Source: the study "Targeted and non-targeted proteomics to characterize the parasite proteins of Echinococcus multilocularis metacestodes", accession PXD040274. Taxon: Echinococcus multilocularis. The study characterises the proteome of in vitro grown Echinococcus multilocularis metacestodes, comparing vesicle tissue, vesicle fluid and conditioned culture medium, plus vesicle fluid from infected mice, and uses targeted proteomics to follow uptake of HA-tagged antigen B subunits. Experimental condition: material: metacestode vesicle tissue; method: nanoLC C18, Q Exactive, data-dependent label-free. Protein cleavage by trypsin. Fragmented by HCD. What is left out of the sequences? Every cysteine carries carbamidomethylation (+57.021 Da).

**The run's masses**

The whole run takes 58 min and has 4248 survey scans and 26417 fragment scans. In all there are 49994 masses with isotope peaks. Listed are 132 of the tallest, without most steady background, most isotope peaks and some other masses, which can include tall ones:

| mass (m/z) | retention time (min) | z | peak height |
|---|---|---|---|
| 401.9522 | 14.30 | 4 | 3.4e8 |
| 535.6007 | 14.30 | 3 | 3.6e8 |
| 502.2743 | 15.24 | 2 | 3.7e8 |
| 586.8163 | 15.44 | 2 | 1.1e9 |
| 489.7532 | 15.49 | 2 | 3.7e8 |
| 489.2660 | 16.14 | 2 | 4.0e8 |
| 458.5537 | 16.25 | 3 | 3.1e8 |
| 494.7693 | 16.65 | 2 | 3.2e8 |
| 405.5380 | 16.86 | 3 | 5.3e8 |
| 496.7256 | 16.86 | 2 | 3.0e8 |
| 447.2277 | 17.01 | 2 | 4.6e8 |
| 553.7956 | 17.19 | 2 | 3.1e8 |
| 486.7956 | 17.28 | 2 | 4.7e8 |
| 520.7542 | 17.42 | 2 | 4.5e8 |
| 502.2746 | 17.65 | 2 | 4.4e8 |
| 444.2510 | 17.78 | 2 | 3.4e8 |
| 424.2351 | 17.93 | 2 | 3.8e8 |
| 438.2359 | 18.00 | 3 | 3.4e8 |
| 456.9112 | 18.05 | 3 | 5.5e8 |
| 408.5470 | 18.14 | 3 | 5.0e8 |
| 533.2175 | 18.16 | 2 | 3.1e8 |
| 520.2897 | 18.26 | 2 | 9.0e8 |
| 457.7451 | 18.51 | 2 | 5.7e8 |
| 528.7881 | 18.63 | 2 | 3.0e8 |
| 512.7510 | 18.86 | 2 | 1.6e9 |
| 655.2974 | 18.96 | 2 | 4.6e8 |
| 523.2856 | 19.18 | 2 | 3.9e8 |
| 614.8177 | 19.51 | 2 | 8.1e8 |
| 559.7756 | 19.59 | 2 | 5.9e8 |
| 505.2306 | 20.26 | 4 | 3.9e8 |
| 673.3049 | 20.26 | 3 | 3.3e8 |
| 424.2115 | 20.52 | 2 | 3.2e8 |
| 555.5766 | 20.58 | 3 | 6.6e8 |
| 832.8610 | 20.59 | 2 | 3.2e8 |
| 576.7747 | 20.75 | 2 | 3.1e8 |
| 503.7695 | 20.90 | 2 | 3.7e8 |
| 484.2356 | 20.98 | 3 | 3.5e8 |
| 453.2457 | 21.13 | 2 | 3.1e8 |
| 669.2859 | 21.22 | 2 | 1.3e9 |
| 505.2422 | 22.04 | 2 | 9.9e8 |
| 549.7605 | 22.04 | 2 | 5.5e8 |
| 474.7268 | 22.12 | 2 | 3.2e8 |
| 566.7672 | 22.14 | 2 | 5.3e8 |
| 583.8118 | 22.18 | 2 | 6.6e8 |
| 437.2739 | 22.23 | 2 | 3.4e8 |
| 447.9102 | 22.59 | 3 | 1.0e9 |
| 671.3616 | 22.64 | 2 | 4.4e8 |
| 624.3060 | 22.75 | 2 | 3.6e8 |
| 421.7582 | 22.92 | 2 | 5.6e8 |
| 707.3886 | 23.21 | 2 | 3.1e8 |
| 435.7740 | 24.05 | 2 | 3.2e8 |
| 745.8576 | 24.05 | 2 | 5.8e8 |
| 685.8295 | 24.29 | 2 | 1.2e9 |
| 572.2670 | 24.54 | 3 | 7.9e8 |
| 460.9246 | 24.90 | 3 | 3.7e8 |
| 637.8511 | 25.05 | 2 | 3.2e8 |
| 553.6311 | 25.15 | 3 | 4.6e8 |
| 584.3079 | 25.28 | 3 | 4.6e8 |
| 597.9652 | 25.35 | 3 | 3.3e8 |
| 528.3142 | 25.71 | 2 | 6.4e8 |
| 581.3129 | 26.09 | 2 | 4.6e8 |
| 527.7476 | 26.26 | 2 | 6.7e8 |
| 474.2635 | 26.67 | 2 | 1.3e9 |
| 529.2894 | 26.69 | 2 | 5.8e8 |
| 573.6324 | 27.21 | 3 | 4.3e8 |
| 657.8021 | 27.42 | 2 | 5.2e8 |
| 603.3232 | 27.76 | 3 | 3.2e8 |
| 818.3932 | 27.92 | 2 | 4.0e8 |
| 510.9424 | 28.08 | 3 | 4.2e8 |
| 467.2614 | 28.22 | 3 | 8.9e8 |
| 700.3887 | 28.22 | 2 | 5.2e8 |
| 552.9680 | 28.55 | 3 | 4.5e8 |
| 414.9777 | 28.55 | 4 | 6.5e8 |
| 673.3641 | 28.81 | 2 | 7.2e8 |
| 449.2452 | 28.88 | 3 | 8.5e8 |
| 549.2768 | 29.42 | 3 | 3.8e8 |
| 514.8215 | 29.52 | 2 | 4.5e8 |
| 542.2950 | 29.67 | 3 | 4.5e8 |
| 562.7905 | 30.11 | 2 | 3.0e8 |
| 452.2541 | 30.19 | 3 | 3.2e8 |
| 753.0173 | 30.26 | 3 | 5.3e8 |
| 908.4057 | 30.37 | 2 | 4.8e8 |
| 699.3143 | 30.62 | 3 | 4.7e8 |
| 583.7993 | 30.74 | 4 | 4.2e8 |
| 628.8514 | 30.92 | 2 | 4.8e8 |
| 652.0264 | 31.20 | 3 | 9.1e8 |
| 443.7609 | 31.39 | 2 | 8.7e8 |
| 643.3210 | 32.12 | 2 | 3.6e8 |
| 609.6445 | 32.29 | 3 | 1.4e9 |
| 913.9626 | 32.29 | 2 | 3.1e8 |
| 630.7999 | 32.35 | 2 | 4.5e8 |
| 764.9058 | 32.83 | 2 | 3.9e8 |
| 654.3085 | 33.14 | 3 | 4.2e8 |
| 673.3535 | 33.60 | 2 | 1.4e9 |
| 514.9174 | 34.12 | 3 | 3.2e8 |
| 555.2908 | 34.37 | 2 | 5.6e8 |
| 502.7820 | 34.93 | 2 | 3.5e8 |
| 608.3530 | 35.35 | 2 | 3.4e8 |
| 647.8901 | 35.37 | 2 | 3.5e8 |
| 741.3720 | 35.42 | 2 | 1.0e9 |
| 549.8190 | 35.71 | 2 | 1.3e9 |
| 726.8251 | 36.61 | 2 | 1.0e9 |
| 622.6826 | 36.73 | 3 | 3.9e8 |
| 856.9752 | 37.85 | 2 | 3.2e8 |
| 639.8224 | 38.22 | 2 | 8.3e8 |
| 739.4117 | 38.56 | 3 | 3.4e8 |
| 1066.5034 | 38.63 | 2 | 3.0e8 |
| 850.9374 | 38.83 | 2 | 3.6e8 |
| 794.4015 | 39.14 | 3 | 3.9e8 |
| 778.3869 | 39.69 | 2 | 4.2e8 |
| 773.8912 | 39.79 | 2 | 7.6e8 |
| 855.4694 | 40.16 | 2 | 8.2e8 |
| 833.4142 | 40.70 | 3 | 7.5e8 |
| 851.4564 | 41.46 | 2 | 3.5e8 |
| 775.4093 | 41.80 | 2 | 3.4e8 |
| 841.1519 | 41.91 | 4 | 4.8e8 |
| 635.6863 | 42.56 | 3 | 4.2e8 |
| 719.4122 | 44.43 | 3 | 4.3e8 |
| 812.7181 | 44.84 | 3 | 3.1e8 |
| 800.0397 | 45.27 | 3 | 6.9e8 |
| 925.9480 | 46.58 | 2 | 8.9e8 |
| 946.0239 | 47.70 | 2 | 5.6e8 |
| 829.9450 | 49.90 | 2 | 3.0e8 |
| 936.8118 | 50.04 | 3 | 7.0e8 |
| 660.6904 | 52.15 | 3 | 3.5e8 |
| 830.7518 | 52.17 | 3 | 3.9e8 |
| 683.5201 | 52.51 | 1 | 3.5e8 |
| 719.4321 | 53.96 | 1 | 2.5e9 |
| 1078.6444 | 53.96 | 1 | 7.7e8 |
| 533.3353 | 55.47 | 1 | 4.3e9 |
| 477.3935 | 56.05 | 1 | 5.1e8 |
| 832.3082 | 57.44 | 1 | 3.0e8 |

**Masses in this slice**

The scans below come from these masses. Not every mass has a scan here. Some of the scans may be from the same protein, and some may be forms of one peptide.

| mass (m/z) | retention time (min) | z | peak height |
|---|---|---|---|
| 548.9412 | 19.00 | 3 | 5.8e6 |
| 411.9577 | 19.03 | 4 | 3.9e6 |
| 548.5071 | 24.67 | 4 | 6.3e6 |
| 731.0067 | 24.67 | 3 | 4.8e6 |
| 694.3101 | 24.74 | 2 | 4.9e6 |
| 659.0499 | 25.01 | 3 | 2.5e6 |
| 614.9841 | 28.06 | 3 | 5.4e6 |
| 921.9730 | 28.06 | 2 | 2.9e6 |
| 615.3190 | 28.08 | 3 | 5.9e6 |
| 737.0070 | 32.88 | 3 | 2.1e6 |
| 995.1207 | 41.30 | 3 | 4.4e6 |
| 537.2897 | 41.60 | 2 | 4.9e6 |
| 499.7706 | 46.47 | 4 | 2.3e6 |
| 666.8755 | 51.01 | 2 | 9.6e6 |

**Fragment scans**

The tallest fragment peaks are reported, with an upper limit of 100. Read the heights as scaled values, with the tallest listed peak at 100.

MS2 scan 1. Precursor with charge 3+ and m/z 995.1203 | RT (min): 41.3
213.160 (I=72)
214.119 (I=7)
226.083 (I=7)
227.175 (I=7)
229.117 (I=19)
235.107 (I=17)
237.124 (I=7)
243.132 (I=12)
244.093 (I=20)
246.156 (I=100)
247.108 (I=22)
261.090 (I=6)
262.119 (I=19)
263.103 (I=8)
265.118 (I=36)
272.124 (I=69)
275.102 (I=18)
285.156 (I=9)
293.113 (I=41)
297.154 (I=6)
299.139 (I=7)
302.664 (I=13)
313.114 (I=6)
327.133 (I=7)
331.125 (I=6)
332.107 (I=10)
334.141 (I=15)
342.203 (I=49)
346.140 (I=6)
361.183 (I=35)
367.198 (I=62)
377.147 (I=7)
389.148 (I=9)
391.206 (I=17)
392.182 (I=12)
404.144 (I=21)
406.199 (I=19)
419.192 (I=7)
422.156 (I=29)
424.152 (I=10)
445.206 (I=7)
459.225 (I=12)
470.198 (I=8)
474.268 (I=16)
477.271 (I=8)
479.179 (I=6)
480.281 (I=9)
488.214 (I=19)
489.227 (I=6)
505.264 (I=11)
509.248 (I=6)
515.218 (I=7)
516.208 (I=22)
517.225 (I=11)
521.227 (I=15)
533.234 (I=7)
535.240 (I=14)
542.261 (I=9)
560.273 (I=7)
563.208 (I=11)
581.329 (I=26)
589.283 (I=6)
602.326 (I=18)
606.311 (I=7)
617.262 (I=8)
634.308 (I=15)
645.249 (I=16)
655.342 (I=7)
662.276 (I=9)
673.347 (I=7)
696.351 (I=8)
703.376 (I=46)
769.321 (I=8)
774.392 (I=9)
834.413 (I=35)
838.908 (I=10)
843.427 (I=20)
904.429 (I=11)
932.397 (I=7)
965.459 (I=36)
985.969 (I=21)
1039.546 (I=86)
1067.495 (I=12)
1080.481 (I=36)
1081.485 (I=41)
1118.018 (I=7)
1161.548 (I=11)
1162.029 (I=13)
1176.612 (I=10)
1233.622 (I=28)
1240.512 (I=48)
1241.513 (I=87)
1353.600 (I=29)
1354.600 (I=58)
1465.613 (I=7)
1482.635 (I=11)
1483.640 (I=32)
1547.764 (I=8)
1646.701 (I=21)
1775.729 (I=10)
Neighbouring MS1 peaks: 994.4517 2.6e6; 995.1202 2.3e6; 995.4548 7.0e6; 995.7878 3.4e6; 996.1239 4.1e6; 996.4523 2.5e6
What each peak is:
y9: 1039.546
b3: 272.124
y3: 367.198
y11: 1233.622
y5: 581.329
b5-NH3: 516.208
y17++: 985.969
y7: 843.427
int(GHPV): 391.206
b6-NH3: 645.249
y18++: 1067.495
int(PVFD): 459.225
y16++: 904.429
y20++: 1161.548
y10: 1176.612
y15++: 838.908
int(YME): 424.152
int(NLG): 285.156
y14++: 774.392
y4: 480.281
b6: 662.276
y14: 1547.764
y6: 696.351
y19++: 1118.018
int(PVFDT): 560.273
b4: 419.192
b5: 533.234
int(DFN): 377.147
b5-H2O: 515.218
int(NES): 331.125
int(NES-H2O): 313.114
Likeliest peptide: VGDFNESTYYMESNLGHPVFDTIYGK [0.99]
From: Beta-ureidopropionase (EmuJ_000482700, A0A068XZC7)
Probable co-eluting peptide: IVEYELCDMMTQIDAR (2+), giving b2 213.160, y2 246.156, b3 342.203, y3 361.183, y4 474.268, b4 505.264, y5 602.326, b5 634.308, y6 703.376, y7 834.413, y8 965.459, y9 1080.481, y10 1240.512, y11 1353.600, y12 1482.635

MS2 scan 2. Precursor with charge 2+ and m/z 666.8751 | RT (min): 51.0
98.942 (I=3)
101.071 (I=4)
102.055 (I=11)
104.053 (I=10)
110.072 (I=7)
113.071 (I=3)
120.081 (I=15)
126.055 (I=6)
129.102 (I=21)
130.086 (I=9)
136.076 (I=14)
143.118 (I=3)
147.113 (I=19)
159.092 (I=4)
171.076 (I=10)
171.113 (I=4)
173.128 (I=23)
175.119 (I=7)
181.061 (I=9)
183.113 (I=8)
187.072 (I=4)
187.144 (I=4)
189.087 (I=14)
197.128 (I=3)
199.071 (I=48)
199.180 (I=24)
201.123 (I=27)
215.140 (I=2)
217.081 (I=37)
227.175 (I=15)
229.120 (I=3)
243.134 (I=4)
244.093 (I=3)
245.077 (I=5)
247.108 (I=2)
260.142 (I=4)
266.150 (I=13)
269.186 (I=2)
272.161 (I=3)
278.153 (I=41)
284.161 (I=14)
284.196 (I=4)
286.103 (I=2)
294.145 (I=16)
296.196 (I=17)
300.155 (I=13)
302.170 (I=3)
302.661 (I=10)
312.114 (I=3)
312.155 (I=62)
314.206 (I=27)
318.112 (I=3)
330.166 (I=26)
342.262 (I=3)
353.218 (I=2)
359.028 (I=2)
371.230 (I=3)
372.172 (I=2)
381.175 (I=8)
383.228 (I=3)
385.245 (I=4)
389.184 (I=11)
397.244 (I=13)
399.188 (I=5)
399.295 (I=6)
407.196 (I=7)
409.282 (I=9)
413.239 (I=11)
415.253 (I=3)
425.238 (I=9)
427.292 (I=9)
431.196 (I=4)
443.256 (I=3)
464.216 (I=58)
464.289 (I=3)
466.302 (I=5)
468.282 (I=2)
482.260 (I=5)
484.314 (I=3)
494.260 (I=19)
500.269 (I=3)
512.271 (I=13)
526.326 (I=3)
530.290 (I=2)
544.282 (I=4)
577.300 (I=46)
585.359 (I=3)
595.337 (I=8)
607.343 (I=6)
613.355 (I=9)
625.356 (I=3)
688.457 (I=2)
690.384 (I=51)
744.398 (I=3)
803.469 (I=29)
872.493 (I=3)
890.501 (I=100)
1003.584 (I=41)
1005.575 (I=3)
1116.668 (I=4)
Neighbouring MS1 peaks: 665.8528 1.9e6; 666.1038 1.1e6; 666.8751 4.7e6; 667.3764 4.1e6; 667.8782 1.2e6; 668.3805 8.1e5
What each peak is:
y8: 890.501
b3-H2O: 312.155
y4: 464.216
y6: 690.384
b2-H2O: 199.071
y5: 577.300
y9: 1003.584
y2: 278.153
b2: 217.081
y7: 803.469
int(SI): 201.123
int(SII): 314.206
b3: 330.166
int(II-CO): 199.180
int(SI-CO): 173.128
y1-H2O: 129.102
y1: 147.113
int(SII-H2O): 296.196
int(II): 227.175
a2: 189.087
int(LGE): 300.155
b5-H2O: 512.271
y3-H2O: 389.184
a1: 102.055
int(ILGE): 413.239
imm. M: 104.053
int(IISI): 427.292
y1-NH3: 130.086
b4-H2O: 425.238
int(SI-H2O): 183.113
y3: 407.196
int(GE): 187.072
y2-H2O: 260.142
int(ILG): 284.196
int(LG): 171.113
int(LGEM): 431.196
y10: 1116.668
b6-H2O: 625.356
y8-H2O: 872.493
int(LG-CO): 143.118
int(GEM): 318.112
a3: 302.170
Likeliest peptide: ESIISIILGEMK [0.99]
From: Tegumental antigen (EmuJ_001001400, A0A068YJ49)

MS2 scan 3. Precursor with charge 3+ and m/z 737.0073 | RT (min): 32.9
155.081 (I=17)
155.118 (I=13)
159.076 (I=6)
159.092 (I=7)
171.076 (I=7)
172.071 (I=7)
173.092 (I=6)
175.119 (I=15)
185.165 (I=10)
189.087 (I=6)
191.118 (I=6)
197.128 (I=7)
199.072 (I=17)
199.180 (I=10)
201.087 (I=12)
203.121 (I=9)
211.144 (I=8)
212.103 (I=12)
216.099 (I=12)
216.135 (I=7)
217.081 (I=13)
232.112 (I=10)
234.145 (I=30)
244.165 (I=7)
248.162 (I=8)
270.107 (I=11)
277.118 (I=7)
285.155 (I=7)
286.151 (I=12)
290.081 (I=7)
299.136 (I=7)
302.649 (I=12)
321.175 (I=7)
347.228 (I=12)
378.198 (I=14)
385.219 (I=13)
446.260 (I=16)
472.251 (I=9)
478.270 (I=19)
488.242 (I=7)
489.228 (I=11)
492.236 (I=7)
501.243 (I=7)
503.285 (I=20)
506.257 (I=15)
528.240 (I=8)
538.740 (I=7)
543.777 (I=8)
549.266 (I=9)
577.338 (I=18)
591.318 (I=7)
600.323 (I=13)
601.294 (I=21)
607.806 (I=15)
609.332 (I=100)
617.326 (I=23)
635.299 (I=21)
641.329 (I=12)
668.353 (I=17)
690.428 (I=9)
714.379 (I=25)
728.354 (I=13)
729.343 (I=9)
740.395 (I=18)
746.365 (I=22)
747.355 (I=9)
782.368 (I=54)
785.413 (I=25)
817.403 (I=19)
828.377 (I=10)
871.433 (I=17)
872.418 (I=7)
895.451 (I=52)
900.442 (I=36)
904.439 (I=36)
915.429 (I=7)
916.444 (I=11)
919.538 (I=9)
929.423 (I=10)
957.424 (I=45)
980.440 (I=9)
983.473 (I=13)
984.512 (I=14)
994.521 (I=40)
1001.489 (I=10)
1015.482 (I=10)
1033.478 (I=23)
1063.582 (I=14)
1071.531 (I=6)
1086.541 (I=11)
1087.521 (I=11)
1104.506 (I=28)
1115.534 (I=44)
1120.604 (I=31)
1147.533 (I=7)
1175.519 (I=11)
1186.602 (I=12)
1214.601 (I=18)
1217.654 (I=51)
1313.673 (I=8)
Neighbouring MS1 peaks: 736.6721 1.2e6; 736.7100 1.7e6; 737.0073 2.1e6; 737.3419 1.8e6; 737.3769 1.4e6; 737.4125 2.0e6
What each peak is:
b7: 957.424
y9: 904.439
b8: 1104.506
y10: 1033.478
y6: 617.326
y7: 746.365
y5: 503.285
y8: 817.403
b5: 668.353
y4: 446.260
b3: 385.219
y7-H2O: 728.354
b2: 286.151
b9: 1175.519
b6: 828.377
y10-H2O: 1015.482
a7: 929.423
y7-NH3: 729.343
y2: 248.162
a9: 1147.533
imm. W: 159.092
Likeliest peptide: ERVPWCEFAESAENGPTTK at M+1 [0.99]
From: Beta-ureidopropionase (EmuJ_000482700, A0A068XZC7)

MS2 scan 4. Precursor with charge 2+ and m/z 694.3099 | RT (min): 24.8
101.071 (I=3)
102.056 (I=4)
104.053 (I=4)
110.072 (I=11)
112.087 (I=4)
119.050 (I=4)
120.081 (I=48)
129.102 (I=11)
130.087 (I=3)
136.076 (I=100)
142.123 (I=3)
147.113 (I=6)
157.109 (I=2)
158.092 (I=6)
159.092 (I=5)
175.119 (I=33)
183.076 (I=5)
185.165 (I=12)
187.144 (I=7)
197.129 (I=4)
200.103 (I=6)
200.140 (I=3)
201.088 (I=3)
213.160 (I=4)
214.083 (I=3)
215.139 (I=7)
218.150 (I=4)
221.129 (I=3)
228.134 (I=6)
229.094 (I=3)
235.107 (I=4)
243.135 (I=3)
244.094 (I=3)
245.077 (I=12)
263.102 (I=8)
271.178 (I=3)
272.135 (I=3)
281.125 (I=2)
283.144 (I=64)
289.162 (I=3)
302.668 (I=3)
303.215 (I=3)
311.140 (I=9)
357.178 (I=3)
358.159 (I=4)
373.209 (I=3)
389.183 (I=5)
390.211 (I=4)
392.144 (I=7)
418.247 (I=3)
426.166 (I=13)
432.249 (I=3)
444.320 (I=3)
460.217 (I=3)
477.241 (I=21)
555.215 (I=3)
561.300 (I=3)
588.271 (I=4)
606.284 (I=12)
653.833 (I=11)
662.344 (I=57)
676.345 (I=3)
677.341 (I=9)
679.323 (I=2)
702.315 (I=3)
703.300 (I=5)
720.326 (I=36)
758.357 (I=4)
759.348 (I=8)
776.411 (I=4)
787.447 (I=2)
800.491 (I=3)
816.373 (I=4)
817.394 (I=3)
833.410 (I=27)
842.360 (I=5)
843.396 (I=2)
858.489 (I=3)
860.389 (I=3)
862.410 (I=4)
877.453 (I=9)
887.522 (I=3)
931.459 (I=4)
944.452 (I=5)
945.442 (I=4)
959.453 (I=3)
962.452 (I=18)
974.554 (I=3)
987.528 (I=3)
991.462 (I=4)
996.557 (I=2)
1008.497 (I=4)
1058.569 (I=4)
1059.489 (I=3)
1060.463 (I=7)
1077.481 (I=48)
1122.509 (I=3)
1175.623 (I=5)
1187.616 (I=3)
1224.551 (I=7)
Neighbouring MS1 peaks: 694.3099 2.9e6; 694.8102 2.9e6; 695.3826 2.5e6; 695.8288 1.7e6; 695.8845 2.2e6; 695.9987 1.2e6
What each peak is:
imm. Y: 136.076
a2: 283.144
y9: 1077.481
imm. F: 120.081
y6: 720.326
y1: 175.119
y7: 833.410
y4: 477.241
y8: 962.452
b3: 426.166
y5: 606.284
int(DE): 245.077
b2: 311.140
int(FD): 263.102
y10: 1224.551
int(EL-CO): 215.139
int(FDE): 392.144
y9-NH3: 1060.463
int(LN): 228.134
y1-NH3: 158.092
y6-NH3: 703.300
y8-H2O: 944.452
imm. E: 102.056
int(DEL): 358.159
imm. R-NH3: 112.087
int(FD-CO): 235.107
y3: 390.211
y5-H2O: 588.271
int(LN-CO): 200.140
y6-H2O: 702.315
int(ELN): 357.178
y2-NH3: 272.135
y2: 289.162
int(NE): 244.094
y4-NH3: 460.217
int(EL): 243.135
y1-H2O: 157.109
Likeliest peptide: YFDELNESTNR [0.99]
From: Tegumental antigen (EmuJ_001001400, A0A068YJ49)

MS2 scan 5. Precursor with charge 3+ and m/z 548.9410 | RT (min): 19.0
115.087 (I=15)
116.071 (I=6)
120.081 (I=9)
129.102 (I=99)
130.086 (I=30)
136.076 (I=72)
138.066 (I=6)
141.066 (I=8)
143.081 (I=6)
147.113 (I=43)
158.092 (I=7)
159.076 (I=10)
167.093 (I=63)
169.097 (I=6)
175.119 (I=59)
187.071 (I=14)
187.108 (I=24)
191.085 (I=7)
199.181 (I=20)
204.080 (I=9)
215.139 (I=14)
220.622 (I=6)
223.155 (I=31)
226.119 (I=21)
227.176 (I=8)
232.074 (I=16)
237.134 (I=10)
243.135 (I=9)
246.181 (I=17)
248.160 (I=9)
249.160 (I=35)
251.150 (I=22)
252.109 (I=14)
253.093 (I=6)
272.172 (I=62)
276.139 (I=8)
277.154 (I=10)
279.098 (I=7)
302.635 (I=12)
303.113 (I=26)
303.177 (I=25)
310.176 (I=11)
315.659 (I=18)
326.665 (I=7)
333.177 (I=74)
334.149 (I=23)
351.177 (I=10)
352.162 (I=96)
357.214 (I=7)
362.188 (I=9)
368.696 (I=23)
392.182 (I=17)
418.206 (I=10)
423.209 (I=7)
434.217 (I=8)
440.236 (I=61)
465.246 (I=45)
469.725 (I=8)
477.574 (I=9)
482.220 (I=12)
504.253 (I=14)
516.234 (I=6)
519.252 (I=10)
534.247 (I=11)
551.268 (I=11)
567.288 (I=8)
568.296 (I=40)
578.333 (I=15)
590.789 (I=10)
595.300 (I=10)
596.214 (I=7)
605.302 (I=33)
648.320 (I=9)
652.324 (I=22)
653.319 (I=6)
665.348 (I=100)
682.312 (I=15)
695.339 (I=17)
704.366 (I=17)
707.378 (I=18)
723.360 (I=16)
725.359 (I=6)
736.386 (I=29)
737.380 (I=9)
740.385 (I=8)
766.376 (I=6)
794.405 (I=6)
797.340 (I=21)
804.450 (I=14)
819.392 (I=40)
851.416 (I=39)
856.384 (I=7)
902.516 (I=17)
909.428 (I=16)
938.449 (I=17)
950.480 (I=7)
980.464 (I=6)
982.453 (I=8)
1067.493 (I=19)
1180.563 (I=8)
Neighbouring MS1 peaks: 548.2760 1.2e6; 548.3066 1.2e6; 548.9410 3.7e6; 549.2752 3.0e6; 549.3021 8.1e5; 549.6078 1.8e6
What each peak is:
y5: 665.348
b3: 352.162
y5++: 333.177
y3: 440.236
y1: 175.119
b4: 465.246
y4: 568.296
y7: 851.416
int(HI-CO): 223.155
y6: 736.386
y2: 303.177
a2: 187.108
y6++: 368.696
b3-H2O: 334.149
int(HI): 251.150
int(PQ): 226.119
int(II-CO): 199.181
y9: 1067.493
b6: 707.378
y8: 938.449
b8: 909.428
b5: 578.333
int(DA): 187.071
int(IE-CO): 215.139
y4-NH3: 551.268
y9++: 534.247
y10++: 590.789
int(VH): 237.134
int(DA-CO): 159.076
y12+++: 477.574
y5-NH3: 648.320
int(IE): 243.135
y8++: 469.725
int(APQH): 434.217
int(II): 227.176
y4-NH3++: 276.139
y10: 1180.563
y1-NH3: 158.092
y3-NH3: 423.209
y3++: 220.622
b7: 794.405
b9: 980.464
int(AP): 169.097
Likeliest peptide: DVHIIESDAPQHQR [0.99]
From: Tegumental antigen (EmuJ_001001400, A0A068YJ49)

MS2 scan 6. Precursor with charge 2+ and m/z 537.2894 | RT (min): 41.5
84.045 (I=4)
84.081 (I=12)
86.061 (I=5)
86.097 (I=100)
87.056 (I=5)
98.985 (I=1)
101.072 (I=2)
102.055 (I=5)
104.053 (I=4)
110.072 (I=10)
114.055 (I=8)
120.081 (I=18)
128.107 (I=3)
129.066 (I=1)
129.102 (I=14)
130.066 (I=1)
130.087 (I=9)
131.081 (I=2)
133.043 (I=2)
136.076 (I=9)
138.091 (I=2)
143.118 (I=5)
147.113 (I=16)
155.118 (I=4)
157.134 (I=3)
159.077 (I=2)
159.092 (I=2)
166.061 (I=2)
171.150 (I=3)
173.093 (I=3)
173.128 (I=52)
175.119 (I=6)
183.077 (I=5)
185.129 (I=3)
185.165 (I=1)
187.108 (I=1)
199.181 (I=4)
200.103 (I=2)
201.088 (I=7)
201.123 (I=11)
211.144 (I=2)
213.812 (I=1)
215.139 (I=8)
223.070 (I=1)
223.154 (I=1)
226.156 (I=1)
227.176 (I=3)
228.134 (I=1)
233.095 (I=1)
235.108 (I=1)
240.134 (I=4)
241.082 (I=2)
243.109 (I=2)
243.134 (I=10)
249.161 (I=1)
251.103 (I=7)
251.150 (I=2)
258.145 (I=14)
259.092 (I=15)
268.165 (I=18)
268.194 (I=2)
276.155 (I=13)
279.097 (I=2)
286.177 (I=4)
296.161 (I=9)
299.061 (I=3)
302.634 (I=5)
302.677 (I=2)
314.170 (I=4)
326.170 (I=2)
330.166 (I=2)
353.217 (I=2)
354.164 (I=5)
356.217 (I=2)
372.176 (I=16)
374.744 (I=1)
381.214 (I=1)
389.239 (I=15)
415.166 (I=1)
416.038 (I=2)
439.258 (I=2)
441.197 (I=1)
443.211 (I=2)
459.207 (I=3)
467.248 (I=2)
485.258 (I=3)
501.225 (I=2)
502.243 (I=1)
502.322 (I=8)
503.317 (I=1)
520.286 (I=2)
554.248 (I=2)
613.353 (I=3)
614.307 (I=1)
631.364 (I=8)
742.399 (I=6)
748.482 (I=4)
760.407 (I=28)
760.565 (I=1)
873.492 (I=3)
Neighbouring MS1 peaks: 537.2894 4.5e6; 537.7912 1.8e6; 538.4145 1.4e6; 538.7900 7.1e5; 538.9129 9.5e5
What each peak is:
imm. L/I: 86.097
int(SI-CO): 173.128
y6: 760.407
y1: 147.113
int(IEE): 372.176
y3: 389.239
int(EE): 259.092
y1-H2O: 129.102
y2-H2O: 258.145
y2: 276.155
imm. K-NH3: 84.081
int(SI): 201.123
int(IE): 243.134
y1-NH3: 130.087
b3-H2O: 296.161
y5: 631.364
b1: 114.055
y4: 502.322
int(IE-CO): 215.139
b2: 201.088
y6-H2O: 742.399
imm. E: 102.055
int(IEE-H2O): 354.164
b2-H2O: 183.077
a1: 86.061
imm. E-H2O: 84.045
int(IL-CO): 199.181
a3: 286.177
b3: 314.170
int(IEEI): 485.258
int(SIEE): 459.207
int(IL): 227.176
a2: 173.093
y5-H2O: 613.353
y7: 873.492
b4: 443.211
int(EE-H2O): 241.082
int(EIL): 356.217
int(SIE): 330.166
b5-H2O: 554.248
Likeliest peptide: (+42.01)-ASIEEILEK [0.99]
From: Beta-ureidopropionase (EmuJ_000482700, A0A068XZC7)

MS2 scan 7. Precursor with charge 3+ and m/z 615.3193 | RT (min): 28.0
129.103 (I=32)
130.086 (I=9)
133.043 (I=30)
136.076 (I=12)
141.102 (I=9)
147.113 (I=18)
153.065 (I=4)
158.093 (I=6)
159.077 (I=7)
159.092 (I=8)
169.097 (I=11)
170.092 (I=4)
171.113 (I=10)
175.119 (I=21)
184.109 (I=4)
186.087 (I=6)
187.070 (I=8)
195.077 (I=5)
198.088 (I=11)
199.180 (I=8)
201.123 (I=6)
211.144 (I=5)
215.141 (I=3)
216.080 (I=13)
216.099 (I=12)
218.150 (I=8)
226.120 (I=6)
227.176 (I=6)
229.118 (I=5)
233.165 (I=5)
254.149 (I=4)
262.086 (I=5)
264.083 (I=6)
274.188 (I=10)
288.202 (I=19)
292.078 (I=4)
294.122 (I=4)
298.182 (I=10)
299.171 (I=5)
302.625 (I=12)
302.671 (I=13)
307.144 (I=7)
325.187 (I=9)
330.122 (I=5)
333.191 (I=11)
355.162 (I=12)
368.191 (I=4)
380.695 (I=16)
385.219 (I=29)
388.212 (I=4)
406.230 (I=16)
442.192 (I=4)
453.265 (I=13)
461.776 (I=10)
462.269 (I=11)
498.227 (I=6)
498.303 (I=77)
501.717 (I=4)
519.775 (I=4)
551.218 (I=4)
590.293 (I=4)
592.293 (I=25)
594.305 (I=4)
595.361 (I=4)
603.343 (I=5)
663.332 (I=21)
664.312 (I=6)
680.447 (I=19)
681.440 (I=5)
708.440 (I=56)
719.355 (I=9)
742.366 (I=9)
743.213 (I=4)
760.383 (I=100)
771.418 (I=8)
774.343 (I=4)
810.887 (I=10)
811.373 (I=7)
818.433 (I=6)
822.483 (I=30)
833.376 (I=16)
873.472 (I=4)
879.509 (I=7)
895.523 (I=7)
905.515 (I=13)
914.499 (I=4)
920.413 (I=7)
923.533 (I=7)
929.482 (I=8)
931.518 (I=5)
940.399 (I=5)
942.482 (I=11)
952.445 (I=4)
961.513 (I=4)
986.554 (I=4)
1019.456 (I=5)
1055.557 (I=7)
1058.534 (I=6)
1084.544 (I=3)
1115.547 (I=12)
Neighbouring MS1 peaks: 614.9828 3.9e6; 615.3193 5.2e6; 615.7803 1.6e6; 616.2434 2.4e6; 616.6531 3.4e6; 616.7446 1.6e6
What each peak is:
y8: 760.383
b4: 498.303
b6: 708.440
y1-H2O: 129.103
b7: 822.483
imm. C(cam): 133.043
b3: 385.219
y6: 592.293
y7: 663.332
a6: 680.447
y1: 147.113
y4: 406.230
y8++: 380.695
b8-H2O: 905.515
b8-H2O++: 453.265
int(NT): 216.099
int(PAGE): 355.162
b8++: 462.269
int(NT-H2O): 198.088
int(PA): 169.097
b5++: 298.182
int(PA-CO): 141.102
y1-NH3: 130.086
int(PLN): 325.187
y8-H2O: 742.366
b13++: 719.355
int(GE): 187.070
y2: 218.150
y9: 920.413
b8: 923.533
int(GE-CO): 159.077
y13-H2O++: 664.312
y2-NH3: 201.123
int(PAG): 226.120
int(LP): 211.144
int(LD): 229.118
int(TC): 262.086
int(PAGES): 442.192
b5: 595.361
b3-NH3: 368.191
b3-H2O++: 184.109
Likeliest peptide: RLDLPLNTCPAGESTAK at M+1 [0.99]
From: Beta-ureidopropionase (EmuJ_000482700, A0A068XZC7)

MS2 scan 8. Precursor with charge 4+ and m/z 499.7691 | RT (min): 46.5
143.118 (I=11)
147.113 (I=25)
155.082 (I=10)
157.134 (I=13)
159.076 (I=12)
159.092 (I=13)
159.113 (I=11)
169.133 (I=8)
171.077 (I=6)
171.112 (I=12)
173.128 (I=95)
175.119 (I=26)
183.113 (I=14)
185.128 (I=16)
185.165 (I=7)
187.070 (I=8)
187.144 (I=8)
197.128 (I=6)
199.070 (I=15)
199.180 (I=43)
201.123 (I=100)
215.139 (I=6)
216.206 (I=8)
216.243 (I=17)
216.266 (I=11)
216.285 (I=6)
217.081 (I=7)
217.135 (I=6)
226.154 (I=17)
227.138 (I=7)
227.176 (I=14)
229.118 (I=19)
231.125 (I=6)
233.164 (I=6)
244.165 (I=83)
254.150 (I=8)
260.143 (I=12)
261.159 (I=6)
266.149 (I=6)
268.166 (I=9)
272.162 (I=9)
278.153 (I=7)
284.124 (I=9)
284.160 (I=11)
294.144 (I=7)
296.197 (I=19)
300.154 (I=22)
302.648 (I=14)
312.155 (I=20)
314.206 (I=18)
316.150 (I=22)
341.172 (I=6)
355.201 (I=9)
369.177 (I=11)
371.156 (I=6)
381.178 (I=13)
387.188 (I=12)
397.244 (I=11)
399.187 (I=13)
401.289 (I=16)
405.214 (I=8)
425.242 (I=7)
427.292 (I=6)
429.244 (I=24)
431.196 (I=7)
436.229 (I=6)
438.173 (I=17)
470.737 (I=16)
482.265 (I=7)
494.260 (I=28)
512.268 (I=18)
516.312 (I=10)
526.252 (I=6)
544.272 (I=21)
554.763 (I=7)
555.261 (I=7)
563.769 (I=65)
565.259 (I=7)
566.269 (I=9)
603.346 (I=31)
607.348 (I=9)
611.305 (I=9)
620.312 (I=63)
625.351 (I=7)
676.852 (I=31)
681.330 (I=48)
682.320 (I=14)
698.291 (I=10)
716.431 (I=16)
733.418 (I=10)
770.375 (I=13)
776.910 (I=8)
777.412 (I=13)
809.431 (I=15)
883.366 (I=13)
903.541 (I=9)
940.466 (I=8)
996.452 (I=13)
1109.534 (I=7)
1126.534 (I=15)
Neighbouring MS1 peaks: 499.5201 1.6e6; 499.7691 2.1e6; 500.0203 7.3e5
What each peak is:
y2: 244.165
y10++: 563.769
y11++: 620.312
y6: 681.330
y12++: 676.852
y1: 147.113
y4: 429.244
int(LGE): 300.154
y5: 544.272
b3-H2O: 312.155
int(SII-H2O): 296.197
int(SII): 314.206
b5-H2O: 512.268
int(HDGQ): 438.173
y2-H2O: 226.154
y8++: 470.737
b2-H2O: 199.070
y10: 1126.534
y7: 809.431
y14++ isotope: 777.412
y3-NH3: 355.201
y11-H2O++: 611.305
y8: 940.466
y14++: 776.910
y7++: 405.214
b4-H2O: 425.242
int(LGEM): 431.196
y10-H2O++ isotope: 555.261
b2: 217.081
y2-NH3: 227.138
b6-H2O: 625.351
y10-H2O++: 554.763
int(IISI): 427.292
y6++: 341.172
Likeliest peptide: ESIISIILGEMKHDGQPK at M+1 [0.99]
From: Tegumental antigen (EmuJ_001001400, A0A068YJ49)

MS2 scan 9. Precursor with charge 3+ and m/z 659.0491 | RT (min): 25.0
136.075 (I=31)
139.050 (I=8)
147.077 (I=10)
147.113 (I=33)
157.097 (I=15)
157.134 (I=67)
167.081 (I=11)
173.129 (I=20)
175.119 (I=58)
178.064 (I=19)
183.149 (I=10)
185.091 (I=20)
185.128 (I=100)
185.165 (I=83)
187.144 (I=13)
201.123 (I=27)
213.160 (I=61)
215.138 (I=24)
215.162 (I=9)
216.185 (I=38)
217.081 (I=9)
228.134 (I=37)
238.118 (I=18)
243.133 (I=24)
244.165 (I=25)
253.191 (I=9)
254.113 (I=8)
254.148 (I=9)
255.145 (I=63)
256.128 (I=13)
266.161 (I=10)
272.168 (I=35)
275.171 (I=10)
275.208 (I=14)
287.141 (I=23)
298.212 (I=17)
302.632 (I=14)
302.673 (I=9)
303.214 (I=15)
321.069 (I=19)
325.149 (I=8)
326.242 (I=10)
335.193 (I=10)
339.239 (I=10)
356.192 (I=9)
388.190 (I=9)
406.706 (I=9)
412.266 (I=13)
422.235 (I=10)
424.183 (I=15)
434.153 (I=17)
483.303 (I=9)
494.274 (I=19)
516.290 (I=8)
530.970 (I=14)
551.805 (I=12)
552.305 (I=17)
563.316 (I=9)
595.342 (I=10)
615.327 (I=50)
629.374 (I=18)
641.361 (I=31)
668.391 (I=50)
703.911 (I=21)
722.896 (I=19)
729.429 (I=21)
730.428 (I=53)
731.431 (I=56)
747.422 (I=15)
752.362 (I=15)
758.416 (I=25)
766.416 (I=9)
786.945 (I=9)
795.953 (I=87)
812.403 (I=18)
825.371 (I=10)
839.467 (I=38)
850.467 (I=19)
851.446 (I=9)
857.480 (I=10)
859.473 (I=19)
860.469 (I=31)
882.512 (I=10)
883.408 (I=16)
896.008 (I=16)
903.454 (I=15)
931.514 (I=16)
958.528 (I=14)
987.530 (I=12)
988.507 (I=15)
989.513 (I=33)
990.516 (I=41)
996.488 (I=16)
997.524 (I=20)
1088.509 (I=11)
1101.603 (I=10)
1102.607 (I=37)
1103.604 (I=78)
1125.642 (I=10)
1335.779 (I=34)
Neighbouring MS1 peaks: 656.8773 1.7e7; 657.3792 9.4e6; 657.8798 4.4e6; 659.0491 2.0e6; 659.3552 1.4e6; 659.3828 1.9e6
What each peak is:
b2: 185.128
y15++: 795.953
a2: 157.134
y12++: 668.391
y16++: 839.467
y12: 1335.779
y1: 147.113
y13++: 703.911
int(PSA-H2O): 238.118
b3: 298.212
y17++: 896.008
y18++: 931.514
y14++: 747.422
y2: 275.208
int(PSA): 256.128
y3: 412.266
y10: 1125.642
int(PLK): 339.239
y8: 882.512
y4: 483.303
y10++: 563.316
y15-H2O++: 786.945
Likeliest peptide: IALSPSAPLKDQLSAAHKK [0.99]
From: Beta-ureidopropionase (EmuJ_000482700, A0A068XZC7)

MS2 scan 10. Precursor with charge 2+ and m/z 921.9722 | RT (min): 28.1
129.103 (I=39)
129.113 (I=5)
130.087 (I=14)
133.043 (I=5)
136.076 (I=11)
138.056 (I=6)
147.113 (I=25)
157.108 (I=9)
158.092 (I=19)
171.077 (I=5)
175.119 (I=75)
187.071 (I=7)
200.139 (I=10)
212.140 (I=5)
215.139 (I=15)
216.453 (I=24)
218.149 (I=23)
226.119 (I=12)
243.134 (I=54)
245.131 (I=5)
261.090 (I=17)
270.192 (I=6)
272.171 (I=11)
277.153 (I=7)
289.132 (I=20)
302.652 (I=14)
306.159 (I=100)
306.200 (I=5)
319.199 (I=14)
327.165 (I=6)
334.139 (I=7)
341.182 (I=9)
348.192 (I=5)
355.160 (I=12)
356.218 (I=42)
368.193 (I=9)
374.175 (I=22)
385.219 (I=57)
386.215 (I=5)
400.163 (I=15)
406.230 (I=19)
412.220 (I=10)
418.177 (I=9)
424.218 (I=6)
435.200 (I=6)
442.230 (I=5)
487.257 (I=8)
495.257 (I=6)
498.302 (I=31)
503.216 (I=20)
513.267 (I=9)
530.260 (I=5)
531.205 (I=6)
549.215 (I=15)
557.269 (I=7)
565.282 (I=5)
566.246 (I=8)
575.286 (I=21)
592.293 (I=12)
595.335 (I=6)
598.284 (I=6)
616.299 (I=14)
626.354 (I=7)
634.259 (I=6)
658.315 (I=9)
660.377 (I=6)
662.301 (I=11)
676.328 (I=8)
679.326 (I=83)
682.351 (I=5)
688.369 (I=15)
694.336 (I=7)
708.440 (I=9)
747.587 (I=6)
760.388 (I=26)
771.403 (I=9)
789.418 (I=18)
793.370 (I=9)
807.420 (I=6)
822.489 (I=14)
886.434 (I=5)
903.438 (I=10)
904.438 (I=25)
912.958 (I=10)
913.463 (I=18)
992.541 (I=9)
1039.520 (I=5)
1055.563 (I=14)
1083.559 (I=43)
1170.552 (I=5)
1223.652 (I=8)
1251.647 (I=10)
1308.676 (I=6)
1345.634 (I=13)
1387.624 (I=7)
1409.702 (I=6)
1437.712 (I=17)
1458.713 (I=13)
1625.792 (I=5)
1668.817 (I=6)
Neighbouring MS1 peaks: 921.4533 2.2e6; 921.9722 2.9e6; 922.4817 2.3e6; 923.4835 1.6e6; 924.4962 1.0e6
What each peak is:
b3: 385.219
b9: 1083.559
y1-H2O: 129.103
b4: 498.302
y8: 760.388
y1: 147.113
y2: 218.149
y4: 406.230
precursor-NH3++: 913.463
b13: 1437.712
b7: 822.489
y1-NH3: 130.087
y3: 319.199
a9: 1055.563
y14: 1458.713
y13: 1345.634
y6: 592.293
int(PAG): 226.119
int(PAGE): 355.160
precursor-H2O++: 912.958
b11: 1251.647
y2-H2O: 200.139
b6: 708.440
b3-NH3: 368.193
a11: 1223.652
y16-H2O: 1668.817
b2: 270.192
b12: 1308.676
a1: 129.113
imm. C(cam): 133.043
b15: 1625.792
Likeliest peptide: RLDLPLNTCPAGESTAK [0.99]
From: Beta-ureidopropionase (EmuJ_000482700, A0A068XZC7)

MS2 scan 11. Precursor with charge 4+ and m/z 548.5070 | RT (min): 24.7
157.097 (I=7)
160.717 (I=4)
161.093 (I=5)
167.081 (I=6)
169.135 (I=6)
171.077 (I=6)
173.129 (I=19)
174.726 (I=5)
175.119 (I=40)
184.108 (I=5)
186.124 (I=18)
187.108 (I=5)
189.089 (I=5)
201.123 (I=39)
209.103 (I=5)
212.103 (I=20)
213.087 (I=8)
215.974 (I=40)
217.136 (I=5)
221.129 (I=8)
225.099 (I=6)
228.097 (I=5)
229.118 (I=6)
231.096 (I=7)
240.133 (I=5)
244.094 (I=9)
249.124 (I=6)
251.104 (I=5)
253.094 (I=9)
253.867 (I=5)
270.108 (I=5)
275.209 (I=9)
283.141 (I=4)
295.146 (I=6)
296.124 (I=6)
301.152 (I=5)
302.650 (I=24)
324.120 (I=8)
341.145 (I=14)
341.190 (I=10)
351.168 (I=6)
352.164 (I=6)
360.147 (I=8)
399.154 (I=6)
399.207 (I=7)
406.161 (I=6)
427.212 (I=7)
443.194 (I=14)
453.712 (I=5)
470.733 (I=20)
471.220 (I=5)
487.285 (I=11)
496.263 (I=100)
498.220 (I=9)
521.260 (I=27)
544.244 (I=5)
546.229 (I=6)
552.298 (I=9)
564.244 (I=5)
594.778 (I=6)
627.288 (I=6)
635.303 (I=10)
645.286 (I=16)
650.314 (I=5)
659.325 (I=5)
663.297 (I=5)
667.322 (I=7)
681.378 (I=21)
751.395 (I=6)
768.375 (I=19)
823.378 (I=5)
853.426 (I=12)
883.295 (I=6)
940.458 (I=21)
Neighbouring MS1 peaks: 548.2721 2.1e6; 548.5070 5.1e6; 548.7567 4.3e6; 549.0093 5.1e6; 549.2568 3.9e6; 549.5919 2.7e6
What each peak is:
y4: 496.263
y1: 175.119
y10++: 521.260
y9: 940.458
y6: 681.378
y9++: 470.733
int(PN): 212.103
int(GK): 186.124
y17+++: 645.286
int(PNE): 341.145
y8: 853.426
a6: 635.303
y6++: 341.190
b5-H2O: 498.220
int(NE): 244.094
int(TE-H2O): 213.087
int(FT-CO): 221.129
b2: 157.097
int(TE): 231.096
y3: 399.207
y8++: 427.212
y2-NH3: 295.146
int(EEF): 406.161
int(SH): 225.099
int(FT): 249.124
b6: 663.297
b3-H2O: 240.133
int(PN-CO): 184.108
int(DGK): 301.152
y12-H2O++: 650.314
precursor-NH3++++: 544.244
Likeliest peptide: VGTEEFPNEFTSGDGKPSHR [0.99]
From: Beta-ureidopropionase (EmuJ_000482700, A0A068XZC7)

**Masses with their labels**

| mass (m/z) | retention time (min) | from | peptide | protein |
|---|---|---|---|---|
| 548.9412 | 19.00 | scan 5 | DVHIIESDAPQHQR | Tegumental antigen (A0A068YJ49) |
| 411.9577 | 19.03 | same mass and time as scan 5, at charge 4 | DVHIIESDAPQHQR | Tegumental antigen (A0A068YJ49) |
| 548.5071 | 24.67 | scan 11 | VGTEEFPNEFTSGDGKPSHR | Beta-ureidopropionase (A0A068XZC7) |
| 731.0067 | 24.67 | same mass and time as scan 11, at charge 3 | VGTEEFPNEFTSGDGKPSHR | Beta-ureidopropionase (A0A068XZC7) |
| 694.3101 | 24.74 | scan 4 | YFDELNESTNR | Tegumental antigen (A0A068YJ49) |
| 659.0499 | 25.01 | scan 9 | IALSPSAPLKDQLSAAHKK | Beta-ureidopropionase (A0A068XZC7) |
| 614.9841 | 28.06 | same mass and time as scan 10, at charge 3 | RLDLPLNTCPAGESTAK | Beta-ureidopropionase (A0A068XZC7) |
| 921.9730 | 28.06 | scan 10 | RLDLPLNTCPAGESTAK | Beta-ureidopropionase (A0A068XZC7) |
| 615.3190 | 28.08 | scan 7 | RLDLPLNTCPAGESTAK at M+1 | Beta-ureidopropionase (A0A068XZC7) |
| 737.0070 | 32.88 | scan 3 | ERVPWCEFAESAENGPTTK at M+1 | Beta-ureidopropionase (A0A068XZC7) |
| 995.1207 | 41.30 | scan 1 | VGDFNESTYYMESNLGHPVFDTIYGK | Beta-ureidopropionase (A0A068XZC7) |
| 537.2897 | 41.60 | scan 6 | (+42.01)-ASIEEILEK | Beta-ureidopropionase (A0A068XZC7) |
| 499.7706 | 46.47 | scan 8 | ESIISIILGEMKHDGQPK at M+1 | Tegumental antigen (A0A068YJ49) |
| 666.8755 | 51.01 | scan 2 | ESIISIILGEMK | Tegumental antigen (A0A068YJ49) |

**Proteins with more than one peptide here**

- Scans 1, 3, 6, 7, 9, 10 and 11: 6 peptides of Beta-ureidopropionase (EmuJ_000482700, A0A068XZC7). These scans cover residues 2-10, 32-48, 76-94, 126-144, 197-222 and 284-303 of its 377 residues.
- Scans 2, 4, 5 and 8: 4 peptides of Tegumental antigen (EmuJ_001001400, A0A068YJ49). These scans cover residues 15-25 and 81-112 of its 203 residues.